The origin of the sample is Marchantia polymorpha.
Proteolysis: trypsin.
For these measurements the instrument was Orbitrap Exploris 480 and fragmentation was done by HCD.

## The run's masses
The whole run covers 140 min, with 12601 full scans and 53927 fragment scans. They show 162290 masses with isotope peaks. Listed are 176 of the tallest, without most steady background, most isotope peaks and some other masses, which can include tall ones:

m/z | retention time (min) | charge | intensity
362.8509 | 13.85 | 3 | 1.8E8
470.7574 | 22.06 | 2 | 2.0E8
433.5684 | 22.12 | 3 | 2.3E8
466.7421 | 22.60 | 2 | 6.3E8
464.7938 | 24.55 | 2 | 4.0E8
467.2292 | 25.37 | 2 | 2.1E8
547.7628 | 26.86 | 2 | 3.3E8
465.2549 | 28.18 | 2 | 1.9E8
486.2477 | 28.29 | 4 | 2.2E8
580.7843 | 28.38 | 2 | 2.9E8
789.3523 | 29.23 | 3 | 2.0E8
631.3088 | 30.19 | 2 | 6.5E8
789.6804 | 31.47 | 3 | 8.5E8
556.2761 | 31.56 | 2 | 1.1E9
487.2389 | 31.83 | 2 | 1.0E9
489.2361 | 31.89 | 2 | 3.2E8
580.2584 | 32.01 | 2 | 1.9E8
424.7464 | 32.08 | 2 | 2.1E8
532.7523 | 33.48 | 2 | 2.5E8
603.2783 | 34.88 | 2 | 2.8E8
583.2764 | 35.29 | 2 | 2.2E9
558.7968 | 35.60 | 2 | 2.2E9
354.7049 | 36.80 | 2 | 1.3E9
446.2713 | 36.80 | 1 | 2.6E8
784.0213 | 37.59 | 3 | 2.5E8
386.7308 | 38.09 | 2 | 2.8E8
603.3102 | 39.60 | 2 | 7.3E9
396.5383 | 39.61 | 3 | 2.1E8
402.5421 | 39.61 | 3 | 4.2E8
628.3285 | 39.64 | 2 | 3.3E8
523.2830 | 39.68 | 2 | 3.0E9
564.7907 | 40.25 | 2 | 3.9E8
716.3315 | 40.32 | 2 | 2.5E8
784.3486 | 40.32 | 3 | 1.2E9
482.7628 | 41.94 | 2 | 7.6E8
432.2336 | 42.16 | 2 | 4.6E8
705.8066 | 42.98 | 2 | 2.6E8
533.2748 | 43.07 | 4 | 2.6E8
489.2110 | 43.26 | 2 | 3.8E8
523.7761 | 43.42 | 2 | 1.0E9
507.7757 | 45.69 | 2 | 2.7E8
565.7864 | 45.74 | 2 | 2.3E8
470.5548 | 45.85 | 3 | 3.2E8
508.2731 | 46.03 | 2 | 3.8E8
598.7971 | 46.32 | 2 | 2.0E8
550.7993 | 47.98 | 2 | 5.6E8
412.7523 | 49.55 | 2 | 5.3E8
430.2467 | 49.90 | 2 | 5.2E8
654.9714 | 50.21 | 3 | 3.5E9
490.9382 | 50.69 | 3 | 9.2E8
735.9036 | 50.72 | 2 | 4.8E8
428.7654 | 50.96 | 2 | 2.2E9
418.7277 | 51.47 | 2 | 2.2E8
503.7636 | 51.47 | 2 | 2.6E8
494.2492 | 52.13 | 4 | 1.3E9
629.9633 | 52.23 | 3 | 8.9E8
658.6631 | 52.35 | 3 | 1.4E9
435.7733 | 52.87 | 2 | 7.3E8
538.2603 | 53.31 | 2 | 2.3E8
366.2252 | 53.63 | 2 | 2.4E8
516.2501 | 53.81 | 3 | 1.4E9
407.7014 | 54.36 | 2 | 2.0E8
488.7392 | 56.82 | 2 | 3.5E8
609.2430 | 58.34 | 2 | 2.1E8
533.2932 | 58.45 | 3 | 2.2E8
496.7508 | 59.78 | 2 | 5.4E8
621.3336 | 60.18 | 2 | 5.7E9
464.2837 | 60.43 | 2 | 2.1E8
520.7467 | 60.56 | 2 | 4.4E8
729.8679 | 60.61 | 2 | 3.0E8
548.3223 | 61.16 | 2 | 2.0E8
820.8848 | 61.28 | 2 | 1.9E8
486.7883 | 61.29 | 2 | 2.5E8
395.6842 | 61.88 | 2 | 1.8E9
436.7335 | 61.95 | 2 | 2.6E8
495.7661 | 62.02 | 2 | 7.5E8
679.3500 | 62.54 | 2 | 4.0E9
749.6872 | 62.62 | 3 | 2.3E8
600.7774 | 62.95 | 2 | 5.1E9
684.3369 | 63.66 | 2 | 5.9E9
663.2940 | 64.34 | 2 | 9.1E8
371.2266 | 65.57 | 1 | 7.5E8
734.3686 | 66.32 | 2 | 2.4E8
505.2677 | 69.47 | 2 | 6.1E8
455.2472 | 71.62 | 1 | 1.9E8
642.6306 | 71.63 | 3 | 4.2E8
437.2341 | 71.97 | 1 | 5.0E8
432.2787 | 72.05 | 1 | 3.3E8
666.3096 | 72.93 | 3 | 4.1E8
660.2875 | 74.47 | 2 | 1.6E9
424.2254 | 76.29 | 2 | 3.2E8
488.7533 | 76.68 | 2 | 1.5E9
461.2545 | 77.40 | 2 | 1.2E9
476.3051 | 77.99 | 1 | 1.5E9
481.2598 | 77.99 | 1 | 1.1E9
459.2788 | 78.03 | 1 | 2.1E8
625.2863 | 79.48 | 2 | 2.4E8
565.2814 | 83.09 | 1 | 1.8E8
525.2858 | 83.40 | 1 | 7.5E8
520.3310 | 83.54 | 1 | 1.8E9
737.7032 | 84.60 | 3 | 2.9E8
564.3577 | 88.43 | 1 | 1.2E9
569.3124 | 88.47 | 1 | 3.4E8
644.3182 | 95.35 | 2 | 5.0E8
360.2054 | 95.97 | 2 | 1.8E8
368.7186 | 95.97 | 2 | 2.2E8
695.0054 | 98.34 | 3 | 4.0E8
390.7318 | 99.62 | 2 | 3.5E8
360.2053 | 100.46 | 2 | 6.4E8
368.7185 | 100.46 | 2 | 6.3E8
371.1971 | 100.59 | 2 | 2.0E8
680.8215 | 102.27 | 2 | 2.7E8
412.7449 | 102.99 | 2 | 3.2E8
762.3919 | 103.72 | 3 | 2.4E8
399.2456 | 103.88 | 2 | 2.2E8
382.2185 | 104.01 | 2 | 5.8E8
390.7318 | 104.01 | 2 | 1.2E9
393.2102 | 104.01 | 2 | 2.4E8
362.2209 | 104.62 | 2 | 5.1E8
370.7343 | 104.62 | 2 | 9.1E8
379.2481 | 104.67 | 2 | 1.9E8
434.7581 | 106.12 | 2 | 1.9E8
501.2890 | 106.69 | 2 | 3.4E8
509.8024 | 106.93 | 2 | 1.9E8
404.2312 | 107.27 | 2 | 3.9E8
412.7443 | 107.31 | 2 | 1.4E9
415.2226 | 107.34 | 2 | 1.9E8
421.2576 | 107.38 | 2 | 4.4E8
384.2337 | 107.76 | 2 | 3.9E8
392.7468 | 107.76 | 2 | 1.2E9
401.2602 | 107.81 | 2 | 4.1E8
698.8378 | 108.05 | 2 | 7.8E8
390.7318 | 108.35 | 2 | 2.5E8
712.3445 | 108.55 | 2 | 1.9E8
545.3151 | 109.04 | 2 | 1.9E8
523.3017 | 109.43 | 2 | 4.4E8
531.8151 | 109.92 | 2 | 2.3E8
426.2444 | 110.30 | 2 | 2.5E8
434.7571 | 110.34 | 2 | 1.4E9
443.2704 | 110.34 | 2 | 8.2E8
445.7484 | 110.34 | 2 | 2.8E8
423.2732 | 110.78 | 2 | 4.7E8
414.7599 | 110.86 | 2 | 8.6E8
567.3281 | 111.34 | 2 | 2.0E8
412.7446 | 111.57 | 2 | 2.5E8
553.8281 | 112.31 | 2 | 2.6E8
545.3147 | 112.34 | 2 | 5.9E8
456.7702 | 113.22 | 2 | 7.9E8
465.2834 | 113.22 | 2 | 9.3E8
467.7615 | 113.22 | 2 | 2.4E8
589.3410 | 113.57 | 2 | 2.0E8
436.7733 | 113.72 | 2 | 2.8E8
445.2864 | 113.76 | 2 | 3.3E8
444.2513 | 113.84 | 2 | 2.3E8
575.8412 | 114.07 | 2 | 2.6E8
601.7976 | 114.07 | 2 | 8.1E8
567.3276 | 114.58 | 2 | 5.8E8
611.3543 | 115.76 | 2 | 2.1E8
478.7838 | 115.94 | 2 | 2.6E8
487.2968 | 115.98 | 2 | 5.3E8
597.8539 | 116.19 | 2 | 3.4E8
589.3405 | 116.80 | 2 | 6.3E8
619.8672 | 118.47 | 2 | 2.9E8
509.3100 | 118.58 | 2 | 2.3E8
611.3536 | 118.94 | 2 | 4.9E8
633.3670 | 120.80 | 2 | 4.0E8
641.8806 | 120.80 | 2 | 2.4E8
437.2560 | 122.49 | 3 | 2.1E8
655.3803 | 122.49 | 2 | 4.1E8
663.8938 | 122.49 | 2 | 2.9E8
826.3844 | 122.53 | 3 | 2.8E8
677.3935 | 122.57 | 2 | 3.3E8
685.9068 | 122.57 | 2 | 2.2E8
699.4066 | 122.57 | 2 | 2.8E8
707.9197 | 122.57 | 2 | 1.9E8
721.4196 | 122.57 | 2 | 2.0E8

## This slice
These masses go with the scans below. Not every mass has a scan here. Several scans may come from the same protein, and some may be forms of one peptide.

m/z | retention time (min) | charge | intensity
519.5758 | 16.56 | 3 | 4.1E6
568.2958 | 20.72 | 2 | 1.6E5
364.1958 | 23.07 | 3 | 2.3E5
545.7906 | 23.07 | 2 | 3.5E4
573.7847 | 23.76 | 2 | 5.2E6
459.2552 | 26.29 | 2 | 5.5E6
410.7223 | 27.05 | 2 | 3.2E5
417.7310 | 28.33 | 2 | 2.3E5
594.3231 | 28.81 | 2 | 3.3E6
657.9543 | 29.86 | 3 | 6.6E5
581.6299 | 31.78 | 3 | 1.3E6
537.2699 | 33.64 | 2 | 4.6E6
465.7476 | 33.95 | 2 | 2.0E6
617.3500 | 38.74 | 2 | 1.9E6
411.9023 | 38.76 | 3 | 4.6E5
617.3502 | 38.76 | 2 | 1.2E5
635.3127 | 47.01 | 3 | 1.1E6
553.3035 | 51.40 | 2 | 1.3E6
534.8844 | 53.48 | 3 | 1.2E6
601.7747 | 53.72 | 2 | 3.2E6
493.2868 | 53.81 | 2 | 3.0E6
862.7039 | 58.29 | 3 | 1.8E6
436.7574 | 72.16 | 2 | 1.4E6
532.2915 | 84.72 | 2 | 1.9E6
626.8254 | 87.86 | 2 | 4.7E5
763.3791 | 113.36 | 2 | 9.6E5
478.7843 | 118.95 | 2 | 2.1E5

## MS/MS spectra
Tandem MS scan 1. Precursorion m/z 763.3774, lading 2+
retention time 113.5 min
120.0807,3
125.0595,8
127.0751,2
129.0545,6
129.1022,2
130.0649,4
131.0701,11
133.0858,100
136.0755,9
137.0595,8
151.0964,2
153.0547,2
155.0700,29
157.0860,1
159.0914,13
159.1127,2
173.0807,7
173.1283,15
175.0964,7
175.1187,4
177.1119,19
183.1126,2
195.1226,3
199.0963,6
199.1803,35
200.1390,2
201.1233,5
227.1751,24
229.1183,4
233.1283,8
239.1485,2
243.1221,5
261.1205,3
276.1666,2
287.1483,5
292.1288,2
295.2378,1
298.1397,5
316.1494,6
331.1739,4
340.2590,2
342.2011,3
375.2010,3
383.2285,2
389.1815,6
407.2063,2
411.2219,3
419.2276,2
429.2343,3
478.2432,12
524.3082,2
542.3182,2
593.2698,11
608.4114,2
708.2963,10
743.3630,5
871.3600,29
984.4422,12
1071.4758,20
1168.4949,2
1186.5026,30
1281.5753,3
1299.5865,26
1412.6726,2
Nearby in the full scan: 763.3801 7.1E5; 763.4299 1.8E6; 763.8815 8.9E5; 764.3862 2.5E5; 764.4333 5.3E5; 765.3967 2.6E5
Leading candidate: LLLDSLYDDAMTR
Est. probability: 99%
From: ENTH domain-containing protein (MARPO_0072s0094, A0A2R6WND7)
What each peak is: Imm-Y = 136.0755 | int SL-CO = 173.1283 | y1 = 175.1187 | int SL-H2O = 183.1126 | a2 = 199.1803 | int SL = 201.1233 | b2 = 227.1751 | int LD = 229.1183 | y2 = 276.1666 | int LDS-H2O = 298.1397 | int LDS = 316.1494 | b3 = 340.2590 | int LLD = 342.2011 | y3 = 407.2063 | int LLDS = 429.2343 | y4 = 478.2432 | b5-H2O = 524.3082 | b5 = 542.3182 | y5 = 593.2698 | y6 = 708.2963 | y7 = 871.3600 | y8 = 984.4422 | y9 = 1071.4758 | y10-H2O = 1168.4949 | y10 = 1186.5026 | y11-H2O = 1281.5753 | y11 = 1299.5865 | y12 = 1412.6726

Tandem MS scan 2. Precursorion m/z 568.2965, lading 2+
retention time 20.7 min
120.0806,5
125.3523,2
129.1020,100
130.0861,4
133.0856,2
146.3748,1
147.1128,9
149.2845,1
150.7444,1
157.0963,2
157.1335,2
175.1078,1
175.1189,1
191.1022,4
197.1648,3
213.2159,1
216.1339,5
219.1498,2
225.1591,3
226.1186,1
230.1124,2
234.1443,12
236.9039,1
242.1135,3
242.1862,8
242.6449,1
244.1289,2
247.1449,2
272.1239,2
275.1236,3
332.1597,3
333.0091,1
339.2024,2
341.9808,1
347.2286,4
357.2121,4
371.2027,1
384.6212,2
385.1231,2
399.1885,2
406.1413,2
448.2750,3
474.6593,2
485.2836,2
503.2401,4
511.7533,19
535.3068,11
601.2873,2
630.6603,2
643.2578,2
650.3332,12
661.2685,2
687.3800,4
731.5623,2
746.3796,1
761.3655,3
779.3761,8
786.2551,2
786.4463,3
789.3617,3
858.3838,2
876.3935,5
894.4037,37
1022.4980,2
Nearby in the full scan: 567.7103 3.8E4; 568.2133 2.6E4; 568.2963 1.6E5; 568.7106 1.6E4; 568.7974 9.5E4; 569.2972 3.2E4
Leading candidate: LKDEN(+0.98)STLSK
Est. probability: 99%
From: SEC7 domain-containing protein (Mp_7g11590, A0AAF6BYG9)
What each peak is: y1-H2O = 129.1020 | y1-NH3 = 130.0861 | y1 = 147.1128 | y2-H2O = 216.1339 | b2-NH3 = 225.1591 | y2 = 234.1443 | b2 = 242.1862 | int KD = 244.1289 | b3-H2O = 339.2024 | y3 = 347.2286 | b3 = 357.2121 | y4 = 448.2750 | y9-NH3++ = 503.2401 | y9++ = 511.7533 | y5 = 535.3068 | b5 = 601.2873 | y6 = 650.3332 | y7-H2O = 761.3655 | y7 = 779.3761 | b7 = 789.3617 | y8-H2O = 876.3935 | y8 = 894.4037 | y9 = 1022.4980

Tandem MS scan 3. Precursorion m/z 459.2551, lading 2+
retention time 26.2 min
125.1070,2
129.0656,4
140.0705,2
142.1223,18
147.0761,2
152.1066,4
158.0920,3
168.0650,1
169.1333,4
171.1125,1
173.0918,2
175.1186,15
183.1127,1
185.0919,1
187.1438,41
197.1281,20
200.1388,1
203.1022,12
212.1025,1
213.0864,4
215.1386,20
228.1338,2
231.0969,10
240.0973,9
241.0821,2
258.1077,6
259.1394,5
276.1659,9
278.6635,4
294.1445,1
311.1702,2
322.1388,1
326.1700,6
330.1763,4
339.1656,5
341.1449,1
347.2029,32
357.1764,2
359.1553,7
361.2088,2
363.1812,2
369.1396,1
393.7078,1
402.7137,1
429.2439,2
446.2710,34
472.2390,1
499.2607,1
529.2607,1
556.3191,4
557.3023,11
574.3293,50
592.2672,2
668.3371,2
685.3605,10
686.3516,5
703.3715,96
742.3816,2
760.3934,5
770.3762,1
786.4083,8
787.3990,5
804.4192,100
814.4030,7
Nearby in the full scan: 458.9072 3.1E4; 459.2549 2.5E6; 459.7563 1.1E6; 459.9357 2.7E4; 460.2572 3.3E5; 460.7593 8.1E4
Leading candidate: ITEQVATR
Est. probability: 99%
From: Nucleolar GTP-binding protein 1 (Mp_6g16060, A0AAF6BSK5)
What each peak is: y1-NH3 = 158.0920 | int VA = 171.1125 | int AT = 173.0918 | y1 = 175.1186 | a2 = 187.1438 | b2-H2O = 197.1281 | int QV-CO = 200.1388 | int TE-CO = 203.1022 | int TE-H2O = 213.0864 | b2 = 215.1386 | int QV = 228.1338 | int TE = 231.0969 | int EQ-H2O = 240.0973 | int EQ = 258.1077 | y2-NH3 = 259.1394 | y2 = 276.1659 | y5-H2O++ = 278.6635 | b3-H2O = 326.1700 | y3-NH3 = 330.1763 | int EQV-H2O = 339.1656 | int TEQ-H2O = 341.1449 | y3 = 347.2029 | int EQV = 357.1764 | int TEQ = 359.1553 | y7-H2O++ = 393.7078 | y7++ = 402.7137 | y4-NH3 = 429.2439 | y4 = 446.2710 | b4 = 472.2390 | y5-H2O = 556.3191 | y5-NH3 = 557.3023 | y5 = 574.3293 | y6-H2O = 685.3605 | y6-NH3 = 686.3516 | y6 = 703.3715 | y7-H2O = 786.4083 | y7-NH3 = 787.3990 | y7 = 804.4192

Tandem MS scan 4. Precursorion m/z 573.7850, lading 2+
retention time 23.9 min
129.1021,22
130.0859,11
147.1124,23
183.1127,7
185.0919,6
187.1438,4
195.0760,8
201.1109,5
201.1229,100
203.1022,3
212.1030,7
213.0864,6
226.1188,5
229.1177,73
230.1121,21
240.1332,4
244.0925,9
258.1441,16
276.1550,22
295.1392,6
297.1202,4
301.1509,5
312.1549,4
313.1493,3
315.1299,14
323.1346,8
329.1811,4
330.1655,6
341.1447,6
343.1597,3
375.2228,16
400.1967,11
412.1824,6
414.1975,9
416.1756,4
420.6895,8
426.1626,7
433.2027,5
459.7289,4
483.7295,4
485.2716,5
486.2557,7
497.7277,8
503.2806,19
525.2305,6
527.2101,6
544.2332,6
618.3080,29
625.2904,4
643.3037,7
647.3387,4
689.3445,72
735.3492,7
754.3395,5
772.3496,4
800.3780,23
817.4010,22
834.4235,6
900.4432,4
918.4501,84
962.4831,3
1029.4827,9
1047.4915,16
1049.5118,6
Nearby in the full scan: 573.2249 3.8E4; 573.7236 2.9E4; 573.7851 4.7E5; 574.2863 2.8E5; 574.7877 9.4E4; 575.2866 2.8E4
Leading candidate: VETQADQVEK
Est. probability: 99%
From: SEC7 domain-containing protein (Mp_7g11590, A0AAF6BYG9)
What each peak is: y1-H2O = 129.1021 | y1-NH3 = 130.0859 | y1 = 147.1124 | a2 = 201.1229 | int TQ-H2O = 212.1030 | b2 = 229.1177 | int TQ = 230.1121 | int DQ = 244.0925 | y2-H2O = 258.1441 | y2 = 276.1550 | int TQA = 301.1509 | b3-H2O = 312.1549 | int QAD = 315.1299 | b3 = 330.1655 | int DQV = 343.1597 | y3 = 375.2228 | y7-H2O++ = 400.1967 | int ADQV = 414.1975 | int TQAD = 416.1756 | y8++ = 459.7289 | y4-H2O = 485.2716 | y4-NH3 = 486.2557 | y4 = 503.2806 | y5 = 618.3080 | y6 = 689.3445 | b7-H2O = 754.3395 | b7 = 772.3496 | y7-NH3 = 800.3780 | y7 = 817.4010 | y8-H2O = 900.4432 | y8 = 918.4501 | y9-H2O = 1029.4827 | y9 = 1047.4915

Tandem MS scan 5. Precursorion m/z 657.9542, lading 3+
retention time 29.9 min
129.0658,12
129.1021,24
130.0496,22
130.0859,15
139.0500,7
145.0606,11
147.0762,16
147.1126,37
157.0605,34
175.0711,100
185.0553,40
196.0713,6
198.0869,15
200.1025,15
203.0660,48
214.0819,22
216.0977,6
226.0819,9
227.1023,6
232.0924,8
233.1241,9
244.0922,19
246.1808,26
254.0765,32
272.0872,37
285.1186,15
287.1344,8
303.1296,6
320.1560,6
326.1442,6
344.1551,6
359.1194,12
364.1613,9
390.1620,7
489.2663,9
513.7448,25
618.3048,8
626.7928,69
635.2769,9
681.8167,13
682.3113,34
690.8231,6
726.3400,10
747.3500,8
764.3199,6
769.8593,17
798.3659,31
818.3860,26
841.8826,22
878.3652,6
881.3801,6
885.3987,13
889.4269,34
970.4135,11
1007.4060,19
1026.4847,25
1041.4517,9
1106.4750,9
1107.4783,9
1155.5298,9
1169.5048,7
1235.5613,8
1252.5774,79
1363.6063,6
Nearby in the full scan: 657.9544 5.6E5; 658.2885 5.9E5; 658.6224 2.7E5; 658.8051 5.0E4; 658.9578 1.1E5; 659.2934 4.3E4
Leading candidate: DSSSGSAQPEHAAEENEVK
Est. probability: 99%
From: ACB domain-containing protein (AXG93_2024s1020, A0A176VJE2)
What each peak is: y1-H2O = 129.1021 | y1-NH3 = 130.0859 | int SG = 145.0606 | y1 = 147.1126 | a2 = 175.0711 | b2-H2O = 185.0553 | int GSA-H2O = 198.0869 | int AQ = 200.1025 | b2 = 203.0660 | int SSG-H2O = 214.0819 | int GSA = 216.0977 | int EN-H2O = 226.0819 | int PE = 227.1023 | int SSG = 232.0924 | int EN = 244.0922 | y2 = 246.1808 | b3-H2O = 272.0872 | int SAQ = 287.1344 | int SGSA = 303.1296 | int GSAQ = 344.1551 | b4-H2O = 359.1194 | int PEH = 364.1613 | y4 = 489.2663 | y9++ = 513.7448 | y5 = 618.3048 | y11++ = 626.7928 | int PEHAAE = 635.2769 | y12-H2O++ = 681.8167 | y12-NH3++ = 682.3113 | y12++ = 690.8231 | y13++ = 726.3400 | y6 = 747.3500 | y14++ = 769.8593 | y15++ = 798.3659 | y7 = 818.3860 | y16++ = 841.8826 | y17++ = 885.3987 | y8 = 889.4269 | y9 = 1026.4847 | y10 = 1155.5298 | y11-NH3 = 1235.5613 | y11 = 1252.5774 | y12-NH3 = 1363.6063

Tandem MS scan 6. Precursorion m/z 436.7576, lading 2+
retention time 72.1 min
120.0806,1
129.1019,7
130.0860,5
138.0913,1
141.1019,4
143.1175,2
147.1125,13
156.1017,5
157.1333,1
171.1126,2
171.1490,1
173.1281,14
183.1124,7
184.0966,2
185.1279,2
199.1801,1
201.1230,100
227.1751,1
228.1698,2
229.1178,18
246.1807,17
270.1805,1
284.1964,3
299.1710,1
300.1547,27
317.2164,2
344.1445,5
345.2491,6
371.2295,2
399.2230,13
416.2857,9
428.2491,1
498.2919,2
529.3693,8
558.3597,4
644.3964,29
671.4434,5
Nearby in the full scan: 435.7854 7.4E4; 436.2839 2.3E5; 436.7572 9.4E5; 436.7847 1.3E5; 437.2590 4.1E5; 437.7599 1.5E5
Leading candidate: DLDIAVVK
Est. probability: 99%
From: ENTH domain-containing protein (MARPO_0072s0094, A0A2R6WND7)
What each peak is: y1-H2O = 129.1019 | y1-NH3 = 130.0860 | int AV-CO = 143.1175 | y1 = 147.1125 | int IA-CO = 157.1333 | int AV = 171.1126 | int IA = 185.1279 | a2 = 201.1230 | y2-H2O = 228.1698 | b2 = 229.1178 | y2 = 246.1807 | int AVV = 270.1805 | int IAV = 284.1964 | int DIA = 300.1547 | b3 = 344.1445 | y3 = 345.2491 | int DIAV = 399.2230 | y4 = 416.2857 | y5 = 529.3693 | y6 = 644.3964

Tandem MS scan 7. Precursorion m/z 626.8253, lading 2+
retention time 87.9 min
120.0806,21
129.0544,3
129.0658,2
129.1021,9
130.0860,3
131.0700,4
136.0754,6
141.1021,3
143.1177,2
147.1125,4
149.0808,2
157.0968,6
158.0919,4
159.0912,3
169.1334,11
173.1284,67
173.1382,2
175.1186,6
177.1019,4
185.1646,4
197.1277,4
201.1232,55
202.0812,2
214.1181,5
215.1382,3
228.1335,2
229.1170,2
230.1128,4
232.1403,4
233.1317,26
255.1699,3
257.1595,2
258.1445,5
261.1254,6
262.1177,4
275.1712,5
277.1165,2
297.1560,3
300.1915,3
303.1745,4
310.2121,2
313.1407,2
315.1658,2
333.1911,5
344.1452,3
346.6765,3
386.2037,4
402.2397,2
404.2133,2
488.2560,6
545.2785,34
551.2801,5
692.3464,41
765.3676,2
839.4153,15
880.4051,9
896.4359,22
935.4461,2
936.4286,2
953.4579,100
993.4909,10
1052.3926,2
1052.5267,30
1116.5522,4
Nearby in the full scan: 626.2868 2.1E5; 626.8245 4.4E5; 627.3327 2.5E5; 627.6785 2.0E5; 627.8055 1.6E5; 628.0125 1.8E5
Leading candidate: SLVGGFFGGQAGR
Est. probability: 99%
From: SEC7 domain-containing protein (Mp_7g11590, A0AAF6BYG9)
What each peak is: Imm-F = 120.0806 | int AG = 129.0658 | int VG-CO = 129.1021 | int VG = 157.0968 | y1-NH3 = 158.0919 | a2 = 173.1284 | y1 = 175.1186 | b2 = 201.1232 | int VGG = 214.1181 | y2 = 232.1403 | int GGF = 262.1177 | b3 = 300.1915 | y3 = 303.1745 | y7++ = 346.6765 | y5 = 488.2560 | y6 = 545.2785 | y7 = 692.3464 | y8 = 839.4153 | y9 = 896.4359 | y10-NH3 = 936.4286 | y10 = 953.4579 | y11 = 1052.5267

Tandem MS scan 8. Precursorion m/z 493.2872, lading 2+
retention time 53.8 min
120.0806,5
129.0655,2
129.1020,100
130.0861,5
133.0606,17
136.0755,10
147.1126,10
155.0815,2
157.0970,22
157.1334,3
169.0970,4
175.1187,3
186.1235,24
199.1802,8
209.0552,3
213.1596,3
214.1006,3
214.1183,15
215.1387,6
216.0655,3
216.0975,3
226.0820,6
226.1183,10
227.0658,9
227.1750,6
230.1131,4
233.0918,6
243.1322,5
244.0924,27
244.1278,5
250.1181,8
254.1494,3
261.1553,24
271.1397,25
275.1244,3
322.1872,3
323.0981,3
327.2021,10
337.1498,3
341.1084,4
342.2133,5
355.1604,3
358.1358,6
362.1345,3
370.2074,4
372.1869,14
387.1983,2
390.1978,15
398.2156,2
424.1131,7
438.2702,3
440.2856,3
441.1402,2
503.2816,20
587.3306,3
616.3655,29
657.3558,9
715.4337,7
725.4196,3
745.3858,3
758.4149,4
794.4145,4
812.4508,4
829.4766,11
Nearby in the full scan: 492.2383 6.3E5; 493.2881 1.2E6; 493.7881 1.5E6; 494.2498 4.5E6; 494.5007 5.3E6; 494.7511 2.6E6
Leading candidate: GVNVLIENK
Est. probability: 99%
From: SEC7 domain-containing protein (Mp_7g11590, A0AAF6BYG9)
What each peak is: a2 = 129.1020 | y1-NH3 = 130.0861 | y1 = 147.1126 | b2 = 157.0970 | int VN-CO = 186.1235 | int LI-CO = 199.1802 | int VL = 213.1596 | int VN = 214.1183 | int IE-CO = 215.1387 | int EN-CO = 216.0975 | int EN-H2O = 226.0820 | int LI = 227.1750 | int IE = 243.1322 | int EN = 244.0924 | y2-NH3 = 244.1278 | y2 = 261.1553 | b3 = 271.1397 | int NVL = 327.2021 | a4 = 342.2133 | b4 = 370.2074 | y3-H2O = 372.1869 | y3 = 390.1978 | int NVLI = 440.2856 | y4 = 503.2816 | y5 = 616.3655 | y6 = 715.4337 | b7 = 725.4196 | y7-NH3 = 812.4508 | y7 = 829.4766

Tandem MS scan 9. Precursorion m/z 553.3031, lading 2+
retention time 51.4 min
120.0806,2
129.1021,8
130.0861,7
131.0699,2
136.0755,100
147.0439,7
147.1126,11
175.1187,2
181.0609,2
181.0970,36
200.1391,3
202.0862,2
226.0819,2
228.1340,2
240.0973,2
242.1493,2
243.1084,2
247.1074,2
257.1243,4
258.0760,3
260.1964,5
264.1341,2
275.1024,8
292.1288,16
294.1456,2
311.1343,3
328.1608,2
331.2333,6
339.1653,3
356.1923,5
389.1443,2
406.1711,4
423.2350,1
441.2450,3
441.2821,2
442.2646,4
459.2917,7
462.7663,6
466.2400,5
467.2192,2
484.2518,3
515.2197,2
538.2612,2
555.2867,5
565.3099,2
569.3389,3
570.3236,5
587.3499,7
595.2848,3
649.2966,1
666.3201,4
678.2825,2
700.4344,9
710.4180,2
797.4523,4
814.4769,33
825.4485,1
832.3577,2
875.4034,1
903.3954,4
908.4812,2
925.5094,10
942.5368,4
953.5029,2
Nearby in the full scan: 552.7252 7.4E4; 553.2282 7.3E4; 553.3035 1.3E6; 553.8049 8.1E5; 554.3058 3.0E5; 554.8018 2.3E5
Leading candidate: YQNLQQALK
Est. probability: 99%
From: SEC7 domain-containing protein (Mp_7g11590, A0AAF6BYG9)
What each peak is: y1-H2O = 129.1021 | y1-NH3 = 130.0861 | Imm-Y = 136.0755 | y1 = 147.1126 | int NL-CO = 200.1391 | int NL = 228.1340 | int LQ = 242.1493 | int QN = 243.1084 | int QQ = 257.1243 | y2 = 260.1964 | a2 = 264.1341 | b2-NH3 = 275.1024 | b2 = 292.1288 | int QQA = 328.1608 | y3 = 331.2333 | int QNL = 356.1923 | b3-NH3 = 389.1443 | b3 = 406.1711 | int LQQA = 441.2450 | y4-H2O = 441.2821 | y4-NH3 = 442.2646 | y4 = 459.2917 | int QNLQ = 484.2518 | y5-NH3 = 570.3236 | y5 = 587.3499 | y6 = 700.4344 | y7-NH3 = 797.4523 | y7 = 814.4769 | y8-NH3 = 925.5094 | y8 = 942.5368

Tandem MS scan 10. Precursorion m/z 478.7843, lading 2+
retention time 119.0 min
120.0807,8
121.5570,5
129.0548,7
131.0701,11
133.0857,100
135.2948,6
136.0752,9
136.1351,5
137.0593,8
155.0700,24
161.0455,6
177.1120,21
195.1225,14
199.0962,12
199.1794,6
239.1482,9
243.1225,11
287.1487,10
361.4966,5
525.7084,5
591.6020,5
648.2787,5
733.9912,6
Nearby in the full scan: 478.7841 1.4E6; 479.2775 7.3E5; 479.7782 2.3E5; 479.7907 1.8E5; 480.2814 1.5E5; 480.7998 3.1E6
Leading candidate: unidentified

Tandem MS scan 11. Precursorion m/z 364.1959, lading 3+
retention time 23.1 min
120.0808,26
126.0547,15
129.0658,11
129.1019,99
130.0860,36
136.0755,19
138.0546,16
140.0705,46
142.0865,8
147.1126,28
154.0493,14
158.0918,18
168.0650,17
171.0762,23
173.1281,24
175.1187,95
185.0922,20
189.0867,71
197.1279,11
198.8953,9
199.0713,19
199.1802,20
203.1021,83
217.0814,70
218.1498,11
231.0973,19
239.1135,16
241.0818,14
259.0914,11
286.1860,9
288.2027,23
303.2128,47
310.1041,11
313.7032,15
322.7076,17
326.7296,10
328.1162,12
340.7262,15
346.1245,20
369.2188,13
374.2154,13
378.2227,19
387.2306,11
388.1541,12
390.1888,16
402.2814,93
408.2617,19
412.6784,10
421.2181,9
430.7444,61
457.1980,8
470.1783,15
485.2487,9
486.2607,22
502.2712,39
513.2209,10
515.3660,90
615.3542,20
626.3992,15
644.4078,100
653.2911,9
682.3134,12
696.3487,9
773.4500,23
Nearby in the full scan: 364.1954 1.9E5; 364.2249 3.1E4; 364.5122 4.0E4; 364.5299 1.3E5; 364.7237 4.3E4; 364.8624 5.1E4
Leading candidate: TESEEIVKR
Est. probability: 99%
From: SEC7 domain-containing protein (Mp_7g11590, A0AAF6BYG9)
What each peak is: y1-NH3 = 158.0918 | y1 = 175.1187 | int ES-CO = 189.0867 | int ES-H2O = 199.0713 | a2 = 203.1021 | int ES = 217.0814 | b2 = 231.0973 | int EE-H2O = 241.0818 | int EE = 259.0914 | y2-NH3 = 286.1860 | y2 = 303.2128 | y5-H2O++ = 313.7032 | y5++ = 322.7076 | int ESE-H2O = 328.1162 | int ESE = 346.1245 | y6-H2O++ = 378.2227 | y6++ = 387.2306 | y3 = 402.2814 | y7++ = 430.7444 | y8-H2O++ = 486.2607 | y4 = 515.3660 | y5-H2O = 626.3992 | y5 = 644.4078 | y6 = 773.4500

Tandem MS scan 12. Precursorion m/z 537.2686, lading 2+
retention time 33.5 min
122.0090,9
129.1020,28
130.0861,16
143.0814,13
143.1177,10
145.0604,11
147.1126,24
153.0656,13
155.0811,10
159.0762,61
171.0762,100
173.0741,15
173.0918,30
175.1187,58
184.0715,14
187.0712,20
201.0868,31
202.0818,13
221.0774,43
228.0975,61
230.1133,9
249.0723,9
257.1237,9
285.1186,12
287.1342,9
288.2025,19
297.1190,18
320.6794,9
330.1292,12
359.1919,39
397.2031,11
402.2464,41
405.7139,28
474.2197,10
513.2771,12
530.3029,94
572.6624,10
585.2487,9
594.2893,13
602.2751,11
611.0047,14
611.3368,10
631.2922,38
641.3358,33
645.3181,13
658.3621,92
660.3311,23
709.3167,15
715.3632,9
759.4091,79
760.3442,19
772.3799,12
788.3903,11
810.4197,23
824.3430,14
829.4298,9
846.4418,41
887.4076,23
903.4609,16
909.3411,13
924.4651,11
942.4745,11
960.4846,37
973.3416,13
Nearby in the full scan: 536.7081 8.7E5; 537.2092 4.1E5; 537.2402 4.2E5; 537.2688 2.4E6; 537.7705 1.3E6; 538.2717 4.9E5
Leading candidate: (+42.01)-AGGSTQQNIR
Est. probability: 99%
From: ENTH domain-containing protein (MARPO_0072s0094, A0A2R6WND7)
What each peak is: a2 = 143.0814 | int GS = 145.0604 | b2-H2O = 153.0656 | b2 = 171.0762 | y1 = 175.1187 | int GGS-H2O = 184.0715 | int GGS = 202.0818 | b3 = 228.0975 | int TQ = 230.1133 | int QQ = 257.1237 | y2 = 288.2025 | b4-H2O = 297.1190 | y3 = 402.2464 | y4-NH3 = 513.2771 | y4 = 530.3029 | y5-NH3 = 641.3358 | y5 = 658.3621 | y6 = 759.4091 | y7 = 846.4418 | y8 = 903.4609 | y9-H2O = 942.4745 | y9 = 960.4846

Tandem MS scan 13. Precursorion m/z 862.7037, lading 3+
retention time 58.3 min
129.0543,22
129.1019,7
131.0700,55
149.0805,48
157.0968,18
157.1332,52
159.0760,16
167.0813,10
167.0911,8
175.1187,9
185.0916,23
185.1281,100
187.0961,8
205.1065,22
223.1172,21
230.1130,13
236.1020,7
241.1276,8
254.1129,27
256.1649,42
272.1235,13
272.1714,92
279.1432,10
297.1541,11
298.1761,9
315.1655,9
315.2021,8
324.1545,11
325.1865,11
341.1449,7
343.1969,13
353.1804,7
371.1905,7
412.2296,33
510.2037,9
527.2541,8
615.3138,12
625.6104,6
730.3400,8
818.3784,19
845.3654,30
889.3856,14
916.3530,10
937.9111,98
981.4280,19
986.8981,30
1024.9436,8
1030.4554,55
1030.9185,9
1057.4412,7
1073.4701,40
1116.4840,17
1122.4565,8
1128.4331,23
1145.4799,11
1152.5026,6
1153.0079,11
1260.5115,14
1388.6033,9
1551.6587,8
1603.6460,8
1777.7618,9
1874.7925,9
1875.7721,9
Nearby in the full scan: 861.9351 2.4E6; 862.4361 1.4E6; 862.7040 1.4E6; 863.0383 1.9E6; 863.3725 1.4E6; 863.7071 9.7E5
Leading candidate: IAASPSSPPEYKDDPDYQDAS(+79.97)PR
Est. probability: 98%
From: ENTH domain-containing protein (MARPO_0072s0094, A0A2R6WND7)
What each peak is: int SP-CO = 157.0968 | a2 = 157.1332 | int AS = 159.0760 | int SP-H2O = 167.0813 | y1 = 175.1187 | int SP = 185.0916 | b2 = 185.1281 | int AAS = 230.1130 | int SPS-H2O = 254.1129 | b3 = 256.1649 | int SPS = 272.1235 | y2 = 272.1714 | a4 = 315.2021 | int PPE = 324.1545 | b4-H2O = 325.1865 | b4 = 343.1969 | y4-H3PO4 = 412.2296 | y4 = 510.2037 | y5-H3PO4 = 527.2541 | int PPEYK = 615.3138 | int PPEYKD = 730.3400 | y7-H3PO4 = 818.3784 | y15-H3PO4++ = 889.3856 | y7 = 916.3530 | y16-H3PO4++ = 937.9111 | y16++ = 986.8981 | y18-H3PO4++ = 1024.9436 | y9-H3PO4 = 1030.4554 | y19-H3PO4++ = 1073.4701 | y19++ = 1122.4565 | y9 = 1128.4331 | y10-H3PO4 = 1145.4799 | y21-H3PO4++ = 1152.5026 | y21-H3PO4++ M+1 = 1153.0079 | y11-H3PO4 = 1260.5115 | y12-H3PO4 = 1388.6033 | y13-H3PO4 = 1551.6587 | y15-H3PO4 = 1777.7618

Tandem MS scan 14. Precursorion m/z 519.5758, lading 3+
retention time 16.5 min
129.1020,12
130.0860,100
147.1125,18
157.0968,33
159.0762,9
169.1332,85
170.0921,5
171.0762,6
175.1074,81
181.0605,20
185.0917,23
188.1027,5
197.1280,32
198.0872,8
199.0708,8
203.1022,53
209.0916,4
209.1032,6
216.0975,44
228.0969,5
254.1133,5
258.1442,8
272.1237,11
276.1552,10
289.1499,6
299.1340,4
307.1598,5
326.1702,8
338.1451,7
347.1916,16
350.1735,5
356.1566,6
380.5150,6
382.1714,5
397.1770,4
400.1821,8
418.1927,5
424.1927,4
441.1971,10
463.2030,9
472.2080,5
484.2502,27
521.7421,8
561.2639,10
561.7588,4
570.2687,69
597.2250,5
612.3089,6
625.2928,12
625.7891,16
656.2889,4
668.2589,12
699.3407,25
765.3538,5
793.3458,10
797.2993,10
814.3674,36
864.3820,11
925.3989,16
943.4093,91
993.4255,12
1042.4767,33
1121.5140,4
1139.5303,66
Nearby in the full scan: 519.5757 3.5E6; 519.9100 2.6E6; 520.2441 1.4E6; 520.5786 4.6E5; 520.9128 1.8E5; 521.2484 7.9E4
Leading candidate: TTSQPVEDSQHAEK
Est. probability: 99%
From: SEC7 domain-containing protein (Mp_7g11590, A0AAF6BYG9)
What each peak is: y1-H2O = 129.1020 | y1-NH3 = 130.0860 | y1 = 147.1125 | int PV-CO = 169.1332 | a2 = 175.1074 | b2-H2O = 185.0917 | int SQ-CO = 188.1027 | int PV = 197.1280 | int SQ-H2O = 198.0872 | b2 = 203.1022 | int HA = 209.1032 | int SQ = 216.0975 | y2-H2O = 258.1442 | b3-H2O = 272.1237 | y2 = 276.1552 | int PVE = 326.1702 | int HAE = 338.1451 | y3 = 347.1916 | y6++ = 350.1735 | b4-H2O = 400.1821 | b4 = 418.1927 | int SQHA = 424.1927 | int PVED = 441.1971 | y8-H2O++ = 463.2030 | y8++ = 472.2080 | y4 = 484.2502 | y9++ = 521.7421 | y10-H2O++ = 561.2639 | y10-NH3++ = 561.7588 | y10++ = 570.2687 | y5 = 612.3089 | y11-H2O++ = 625.2928 | y11-NH3++ = 625.7891 | int PVEDSQ = 656.2889 | y6 = 699.3407 | y7 = 814.3674 | y8-H2O = 925.3989 | y8 = 943.4093 | y9 = 1042.4767 | y10-H2O = 1121.5140 | y10 = 1139.5303

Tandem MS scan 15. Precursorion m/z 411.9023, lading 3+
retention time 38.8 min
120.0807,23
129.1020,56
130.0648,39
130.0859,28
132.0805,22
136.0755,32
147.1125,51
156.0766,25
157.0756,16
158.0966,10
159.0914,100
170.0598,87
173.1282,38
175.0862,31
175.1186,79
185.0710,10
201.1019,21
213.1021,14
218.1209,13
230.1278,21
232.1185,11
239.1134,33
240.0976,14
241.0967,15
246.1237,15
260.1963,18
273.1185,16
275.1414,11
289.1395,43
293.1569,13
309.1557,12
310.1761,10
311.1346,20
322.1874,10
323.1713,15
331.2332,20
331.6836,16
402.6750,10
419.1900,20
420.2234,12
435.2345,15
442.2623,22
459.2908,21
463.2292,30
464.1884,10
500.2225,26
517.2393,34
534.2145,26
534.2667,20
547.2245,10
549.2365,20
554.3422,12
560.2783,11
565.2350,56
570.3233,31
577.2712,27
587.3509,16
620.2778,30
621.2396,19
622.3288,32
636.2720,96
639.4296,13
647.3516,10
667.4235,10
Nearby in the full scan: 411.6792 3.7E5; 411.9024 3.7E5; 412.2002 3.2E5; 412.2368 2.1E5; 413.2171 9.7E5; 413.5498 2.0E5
Compared with scan 9, the neutral mass is about 128.09 Da heavier. Shared peaks include that scan's y1, y2, y3, y4 and y5. Shifted by that mass: that scan's b2 to 420.2234 (b3 here), b3 to 534.2667 (b4 here).
Leading candidate: KYQNLQQALK
Est. probability: 99%
From: SEC7 domain-containing protein (Mp_7g11590, A0AAF6BYG9)
What each peak is: y1-H2O = 129.1020 | y1-NH3 = 130.0859 | Imm-Y = 136.0755 | y1 = 147.1125 | y2 = 260.1963 | b2-NH3 = 275.1414 | y3 = 331.2332 | b3 = 420.2234 | y4-NH3 = 442.2623 | y4 = 459.2908 | b4-NH3 = 517.2393 | b4 = 534.2667 | y5-NH3 = 570.3233 | y5 = 587.3509 | b5 = 647.3516

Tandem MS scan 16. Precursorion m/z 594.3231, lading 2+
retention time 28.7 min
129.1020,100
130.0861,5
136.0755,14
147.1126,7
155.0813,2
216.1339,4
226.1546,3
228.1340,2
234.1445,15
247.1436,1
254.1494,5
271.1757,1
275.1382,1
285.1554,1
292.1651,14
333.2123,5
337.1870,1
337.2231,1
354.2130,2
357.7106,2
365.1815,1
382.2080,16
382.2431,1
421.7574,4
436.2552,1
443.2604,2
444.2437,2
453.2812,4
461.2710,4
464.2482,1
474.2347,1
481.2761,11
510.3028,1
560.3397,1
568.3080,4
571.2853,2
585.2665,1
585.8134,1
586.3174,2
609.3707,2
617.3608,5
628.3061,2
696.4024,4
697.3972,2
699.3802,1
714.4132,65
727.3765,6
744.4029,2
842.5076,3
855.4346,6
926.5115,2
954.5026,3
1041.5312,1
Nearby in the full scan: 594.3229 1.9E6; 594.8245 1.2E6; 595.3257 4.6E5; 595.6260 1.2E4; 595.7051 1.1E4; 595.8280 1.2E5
Leading candidate: KLISEM(+15.99)HVSK
Est. probability: 30%
From: C-terminal of Roc (COR) domain-containing protein (AXG93_3612s1000, A0A176WB59), if the peptide is right
What each peak is: y1-H2O = 129.1020 | y1-NH3 = 130.0861 | y1 = 147.1126 | y2-H2O = 216.1339 | y2 = 234.1445 | y3 = 333.2123 | p-NH3++ = 585.8134 | b7 = 855.4346 | a8 = 926.5115 | b8 = 954.5026 | b9 = 1041.5312

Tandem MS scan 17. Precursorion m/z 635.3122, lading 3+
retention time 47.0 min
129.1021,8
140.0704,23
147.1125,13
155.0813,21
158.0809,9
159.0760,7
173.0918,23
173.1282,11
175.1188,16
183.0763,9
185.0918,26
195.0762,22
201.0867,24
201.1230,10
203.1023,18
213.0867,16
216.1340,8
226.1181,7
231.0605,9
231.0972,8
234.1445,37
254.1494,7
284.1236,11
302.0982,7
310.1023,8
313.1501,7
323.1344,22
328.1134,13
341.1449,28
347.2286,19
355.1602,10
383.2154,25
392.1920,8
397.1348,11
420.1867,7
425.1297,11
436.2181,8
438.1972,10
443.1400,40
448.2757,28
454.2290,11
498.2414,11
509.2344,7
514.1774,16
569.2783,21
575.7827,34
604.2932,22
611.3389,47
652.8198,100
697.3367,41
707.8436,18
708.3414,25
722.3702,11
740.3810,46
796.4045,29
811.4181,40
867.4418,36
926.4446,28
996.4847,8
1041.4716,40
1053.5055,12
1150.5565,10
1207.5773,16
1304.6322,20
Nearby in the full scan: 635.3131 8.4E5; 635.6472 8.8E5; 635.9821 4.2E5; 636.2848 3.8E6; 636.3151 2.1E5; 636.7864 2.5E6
Leading candidate: EAASLQPGPGEAVQADAHR
Est. probability: 99%
From: SEC7 domain-containing protein (Mp_7g11590, A0AAF6BYG9)
What each peak is: int PG = 155.0813 | int AS = 159.0760 | a2 = 173.0918 | int SL-CO = 173.1282 | y1 = 175.1188 | b2-H2O = 183.0763 | b2 = 201.0867 | int SL = 201.1230 | int QP = 226.1181 | int PGE = 284.1236 | b4-H2O = 341.1449 | int PGEA = 355.1602 | y3 = 383.2154 | int PGPGE = 438.1972 | b5-H2O = 454.2290 | y4 = 498.2414 | int PGPGEA = 509.2344 | y5 = 569.2783 | y11++ = 575.7827 | y12++ = 604.2932 | y13++ = 652.8198 | y6 = 697.3367 | y14-H2O++ = 707.8436 | y14-NH3++ = 708.3414 | y7 = 796.4045 | y8 = 867.4418 | y9 = 996.4847 | y10 = 1053.5055 | y11 = 1150.5565 | y13 = 1304.6322

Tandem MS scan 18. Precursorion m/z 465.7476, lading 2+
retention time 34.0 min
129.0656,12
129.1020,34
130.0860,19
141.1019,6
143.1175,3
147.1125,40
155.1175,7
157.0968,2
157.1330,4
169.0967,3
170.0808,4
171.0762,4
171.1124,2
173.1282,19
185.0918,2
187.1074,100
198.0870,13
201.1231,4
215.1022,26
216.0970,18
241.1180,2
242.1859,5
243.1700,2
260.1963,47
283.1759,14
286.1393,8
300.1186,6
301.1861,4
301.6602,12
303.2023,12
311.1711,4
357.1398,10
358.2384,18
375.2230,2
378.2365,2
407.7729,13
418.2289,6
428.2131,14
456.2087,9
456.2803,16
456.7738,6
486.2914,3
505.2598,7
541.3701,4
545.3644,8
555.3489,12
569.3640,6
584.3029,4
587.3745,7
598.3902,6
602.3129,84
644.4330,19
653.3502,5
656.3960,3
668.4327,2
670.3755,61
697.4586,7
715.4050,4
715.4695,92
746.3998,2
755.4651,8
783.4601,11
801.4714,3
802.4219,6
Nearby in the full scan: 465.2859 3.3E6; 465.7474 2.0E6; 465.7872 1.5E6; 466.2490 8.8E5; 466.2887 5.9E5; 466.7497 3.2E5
Leading candidate: GASIPSDGVK
Est. probability: 99%
From: Endoglucanase (AXG93_4751s1130, A0A176VE45)
What each peak is: b2 = 129.0656 | y1-H2O = 129.1020 | y1-NH3 = 130.0860 | y1 = 147.1125 | b3-H2O = 198.0870 | b3 = 216.0970 | int PSD = 300.1186 | y6++ = 301.6602 | y3 = 303.2023 | b4-H2O = 311.1711 | int PSDG = 357.1398 | y4 = 418.2289 | int PSDGV = 456.2087 | y5 = 505.2598 | y6-H2O = 584.3029 | y6 = 602.3129 | y8 = 802.4219

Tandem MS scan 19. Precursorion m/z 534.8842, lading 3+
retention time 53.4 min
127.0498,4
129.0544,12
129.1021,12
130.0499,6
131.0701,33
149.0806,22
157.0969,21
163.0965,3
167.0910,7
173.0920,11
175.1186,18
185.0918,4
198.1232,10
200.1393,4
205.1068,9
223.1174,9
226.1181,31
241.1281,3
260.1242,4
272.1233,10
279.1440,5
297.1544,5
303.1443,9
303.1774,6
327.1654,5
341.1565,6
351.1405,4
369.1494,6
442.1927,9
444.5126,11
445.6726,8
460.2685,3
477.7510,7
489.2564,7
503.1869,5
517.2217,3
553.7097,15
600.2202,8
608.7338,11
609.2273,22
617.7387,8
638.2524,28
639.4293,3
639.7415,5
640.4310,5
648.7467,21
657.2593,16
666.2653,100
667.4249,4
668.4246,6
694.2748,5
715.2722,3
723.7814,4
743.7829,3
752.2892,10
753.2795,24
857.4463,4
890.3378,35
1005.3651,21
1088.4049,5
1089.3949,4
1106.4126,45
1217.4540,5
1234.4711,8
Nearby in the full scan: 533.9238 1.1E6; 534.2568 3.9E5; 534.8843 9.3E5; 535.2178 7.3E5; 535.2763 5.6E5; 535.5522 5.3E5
Leading candidate: VGDPQTDHDC(+45.99)WQR
Est. probability: 99%
From: Endoglucanase (AXG93_4751s1130, A0A176VE45)
What each peak is: a2 = 129.1021 | b2 = 157.0969 | y1 = 175.1186 | int PQ-CO = 198.1232 | int PQ = 226.1181 | b3 = 272.1233 | y2 = 303.1774 | int PQT = 327.1654 | int DPQT = 442.1927 | y10+++ = 444.5126 | y6++ = 445.6726 | y3 = 489.2564 | y7++ = 503.1869 | y8++ = 553.7097 | y9-H2O++ = 608.7338 | y9-NH3++ = 609.2273 | y9++ = 617.7387 | y4 = 638.2524 | y10-H2O++ = 657.2593 | y10++ = 666.2653 | int PQTDHD = 694.2748 | y11-NH3++ = 715.2722 | y11++ = 723.7814 | y12-NH3++ = 743.7829 | y12++ = 752.2892 | y5 = 753.2795 | y6 = 890.3378 | y7 = 1005.3651 | y8-H2O = 1088.4049 | y8-NH3 = 1089.3949 | y8 = 1106.4126 | y9-NH3 = 1217.4540 | y9 = 1234.4711

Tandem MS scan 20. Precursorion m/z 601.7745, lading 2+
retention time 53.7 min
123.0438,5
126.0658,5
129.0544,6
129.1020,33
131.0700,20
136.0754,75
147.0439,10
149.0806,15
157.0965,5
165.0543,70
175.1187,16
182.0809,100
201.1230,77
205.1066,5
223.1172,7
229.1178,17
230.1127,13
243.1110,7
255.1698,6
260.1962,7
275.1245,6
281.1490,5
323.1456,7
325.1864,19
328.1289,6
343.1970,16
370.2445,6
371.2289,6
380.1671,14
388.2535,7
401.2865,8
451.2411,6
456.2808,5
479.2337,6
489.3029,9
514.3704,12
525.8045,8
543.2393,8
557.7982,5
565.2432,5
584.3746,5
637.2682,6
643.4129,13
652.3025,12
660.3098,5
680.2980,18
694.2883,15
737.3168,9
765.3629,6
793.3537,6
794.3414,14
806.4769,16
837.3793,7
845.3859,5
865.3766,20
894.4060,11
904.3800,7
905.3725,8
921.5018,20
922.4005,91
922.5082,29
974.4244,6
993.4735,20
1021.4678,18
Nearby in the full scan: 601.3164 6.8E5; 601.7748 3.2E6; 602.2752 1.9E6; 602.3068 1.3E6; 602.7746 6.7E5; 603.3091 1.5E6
Leading candidate: DLENAHGGAGVY
Est. probability: 99%
From: Nucleolar GTP-binding protein 1 (Mp_6g16060, A0AAF6BSK5)
What each peak is: int GV-CO = 129.1020 | Imm-Y = 136.0754 | int GV = 157.0965 | y1 = 182.0809 | a2 = 201.1230 | b2 = 229.1178 | y2 = 281.1490 | int NAH = 323.1456 | int NAHG = 380.1671 | b5 = 543.2393 | a6 = 652.3025 | y7 = 660.3098 | b6 = 680.2980 | b7 = 737.3168 | b8 = 794.3414 | a9 = 837.3793 | y9 = 845.3859 | b9 = 865.3766 | a10 = 894.4060 | b10-H2O = 904.3800 | b10-NH3 = 905.3725 | b10 = 922.4005 | y10 = 974.4244 | a11 = 993.4735 | b11 = 1021.4678

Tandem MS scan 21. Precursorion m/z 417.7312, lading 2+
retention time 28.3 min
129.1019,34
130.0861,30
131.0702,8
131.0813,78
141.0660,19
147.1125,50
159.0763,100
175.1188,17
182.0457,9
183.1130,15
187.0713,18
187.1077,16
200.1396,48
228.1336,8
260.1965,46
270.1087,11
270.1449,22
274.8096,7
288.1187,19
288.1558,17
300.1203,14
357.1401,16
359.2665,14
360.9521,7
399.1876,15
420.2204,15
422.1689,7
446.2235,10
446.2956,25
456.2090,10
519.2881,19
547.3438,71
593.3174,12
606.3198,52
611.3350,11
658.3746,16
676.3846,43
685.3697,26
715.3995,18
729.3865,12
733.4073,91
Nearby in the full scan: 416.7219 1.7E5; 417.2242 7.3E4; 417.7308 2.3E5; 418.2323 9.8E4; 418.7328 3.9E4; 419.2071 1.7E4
Leading candidate: TGETSVLK
Est. probability: 99%
From: C-terminal of Roc (COR) domain-containing protein (AXG93_3612s1000, A0A176WB59)
What each peak is: y1-H2O = 129.1019 | y1-NH3 = 130.0861 | a2 = 131.0813 | b2-H2O = 141.0660 | y1 = 147.1125 | b2 = 159.0763 | int GE = 187.0713 | int SV = 187.1077 | y2 = 260.1965 | b3-H2O = 270.1087 | int TSV-H2O = 270.1449 | b3 = 288.1187 | int TSV = 288.1558 | y3 = 359.2665 | y4 = 446.2956 | y5 = 547.3438 | y6-H2O = 658.3746 | y6 = 676.3846 | y7-H2O = 715.3995 | y7 = 733.4073

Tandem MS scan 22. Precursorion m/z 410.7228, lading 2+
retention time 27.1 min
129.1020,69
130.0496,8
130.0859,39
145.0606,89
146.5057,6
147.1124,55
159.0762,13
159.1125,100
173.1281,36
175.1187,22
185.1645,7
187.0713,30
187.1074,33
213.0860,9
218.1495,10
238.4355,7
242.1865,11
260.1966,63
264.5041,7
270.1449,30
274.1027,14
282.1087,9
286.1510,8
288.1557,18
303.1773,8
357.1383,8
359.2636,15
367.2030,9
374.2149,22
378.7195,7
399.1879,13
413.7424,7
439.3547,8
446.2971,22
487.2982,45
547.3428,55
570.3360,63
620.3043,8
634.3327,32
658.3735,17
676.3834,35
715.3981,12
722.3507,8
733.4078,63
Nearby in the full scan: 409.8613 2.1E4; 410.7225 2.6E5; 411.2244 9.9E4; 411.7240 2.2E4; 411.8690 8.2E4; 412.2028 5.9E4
Leading candidate: SGETSVLK
Est. probability: 99%
From: a variant or close relative of C-terminal of Roc (COR) domain-containing protein (AXG93_3612s1000, A0A176WB59)
What each peak is: y1-H2O = 129.1020 | y1-NH3 = 130.0859 | b2 = 145.0606 | y1 = 147.1124 | int GE-CO = 159.0762 | int SV-CO = 159.1125 | int GE = 187.0713 | int SV = 187.1074 | y2-H2O = 242.1865 | y2 = 260.1966 | int TSV-H2O = 270.1449 | b3 = 274.1027 | int TSV = 288.1557 | b4-H2O = 357.1383 | y3 = 359.2636 | y7++ = 367.2030 | y4 = 446.2971 | y5 = 547.3428 | y6-H2O = 658.3735 | y6 = 676.3834 | y7-H2O = 715.3981 | y7 = 733.4078

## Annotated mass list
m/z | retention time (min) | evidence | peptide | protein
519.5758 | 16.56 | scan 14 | TTSQPVEDSQHAEK | SEC7 domain-containing protein (A0AAF6BYG9)
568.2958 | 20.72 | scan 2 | LKDEN(+0.98)STLSK | SEC7 domain-containing protein (A0AAF6BYG9)
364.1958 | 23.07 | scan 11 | TESEEIVKR | SEC7 domain-containing protein (A0AAF6BYG9)
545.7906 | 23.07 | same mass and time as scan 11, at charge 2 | TESEEIVKR | SEC7 domain-containing protein (A0AAF6BYG9)
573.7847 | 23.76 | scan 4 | VETQADQVEK | SEC7 domain-containing protein (A0AAF6BYG9)
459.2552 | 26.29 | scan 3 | ITEQVATR | Nucleolar GTP-binding protein 1 (A0AAF6BSK5)
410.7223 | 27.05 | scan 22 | SGETSVLK | a variant or close relative of C-terminal of Roc (COR) domain-containing protein (A0A176WB59)
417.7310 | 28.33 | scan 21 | TGETSVLK | C-terminal of Roc (COR) domain-containing protein (A0A176WB59)
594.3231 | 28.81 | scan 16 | KLISEM(+15.99)HVSK (only a guess) | C-terminal of Roc (COR) domain-containing protein (A0A176WB59), if the peptide is right
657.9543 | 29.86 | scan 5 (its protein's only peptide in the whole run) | DSSSGSAQPEHAAEENEVK | ACB domain-containing protein (A0A176VJE2) (rests on one peptide)
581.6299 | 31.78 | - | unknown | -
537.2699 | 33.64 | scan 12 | (+42.01)-AGGSTQQNIR | ENTH domain-containing protein (A0A2R6WND7)
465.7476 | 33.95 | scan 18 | GASIPSDGVK | Endoglucanase (A0A176VE45)
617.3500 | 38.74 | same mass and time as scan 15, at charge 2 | KYQNLQQALK | SEC7 domain-containing protein (A0AAF6BYG9)
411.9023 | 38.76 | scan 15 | KYQNLQQALK | SEC7 domain-containing protein (A0AAF6BYG9)
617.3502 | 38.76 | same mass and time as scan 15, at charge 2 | KYQNLQQALK | SEC7 domain-containing protein (A0AAF6BYG9)
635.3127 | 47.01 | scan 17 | EAASLQPGPGEAVQADAHR | SEC7 domain-containing protein (A0AAF6BYG9)
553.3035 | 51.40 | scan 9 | YQNLQQALK | SEC7 domain-containing protein (A0AAF6BYG9)
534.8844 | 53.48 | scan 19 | VGDPQTDHDC(+45.99)WQR | Endoglucanase (A0A176VE45)
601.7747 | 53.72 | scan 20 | DLENAHGGAGVY | Nucleolar GTP-binding protein 1 (A0AAF6BSK5)
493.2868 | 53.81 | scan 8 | GVNVLIENK | SEC7 domain-containing protein (A0AAF6BYG9)
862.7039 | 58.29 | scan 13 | IAASPSSPPEYKDDPDYQDAS(+79.97)PR | ENTH domain-containing protein (A0A2R6WND7)
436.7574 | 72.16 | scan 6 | DLDIAVVK | ENTH domain-containing protein (A0A2R6WND7)
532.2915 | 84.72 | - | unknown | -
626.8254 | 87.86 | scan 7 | SLVGGFFGGQAGR | SEC7 domain-containing protein (A0AAF6BYG9)
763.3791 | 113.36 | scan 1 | LLLDSLYDDAMTR | ENTH domain-containing protein (A0A2R6WND7)
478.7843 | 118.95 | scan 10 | unknown | -

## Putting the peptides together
- Scans 1, 6, 12 and 13: 4 peptides of ENTH domain-containing protein (MARPO_0072s0094, A0A2R6WND7). These scans cover residues 2-11, 34-41, 330-352 and 460-472 of its 591 residues.
- Scans 2, 4, 7, 8, 9, 11, 14, 15 and 17: 9 peptides of SEC7 domain-containing protein (Mp_7g11590, A0AAF6BYG9). These scans cover residues 24-33, 282-295, 598-607, 629-637, 795-804, 837-845, 1534-1546 and 1731-1749 of its 1835 residues.
- Scans 3 and 20: 2 peptides of Nucleolar GTP-binding protein 1 (Mp_6g16060, A0AAF6BSK5). These scans cover residues 403-410 and 416-427 of its 670 residues.
- Scans 18 and 19: 2 peptides of Endoglucanase (AXG93_4751s1130, A0A176VE45). These scans cover residues 310-322 and 596-605 of its 680 residues.
- Scans 21 and 22: 2 peptides of C-terminal of Roc (COR) domain-containing protein (AXG93_3612s1000, A0A176WB59) or of its close relatives. Scan 16 may belong here too.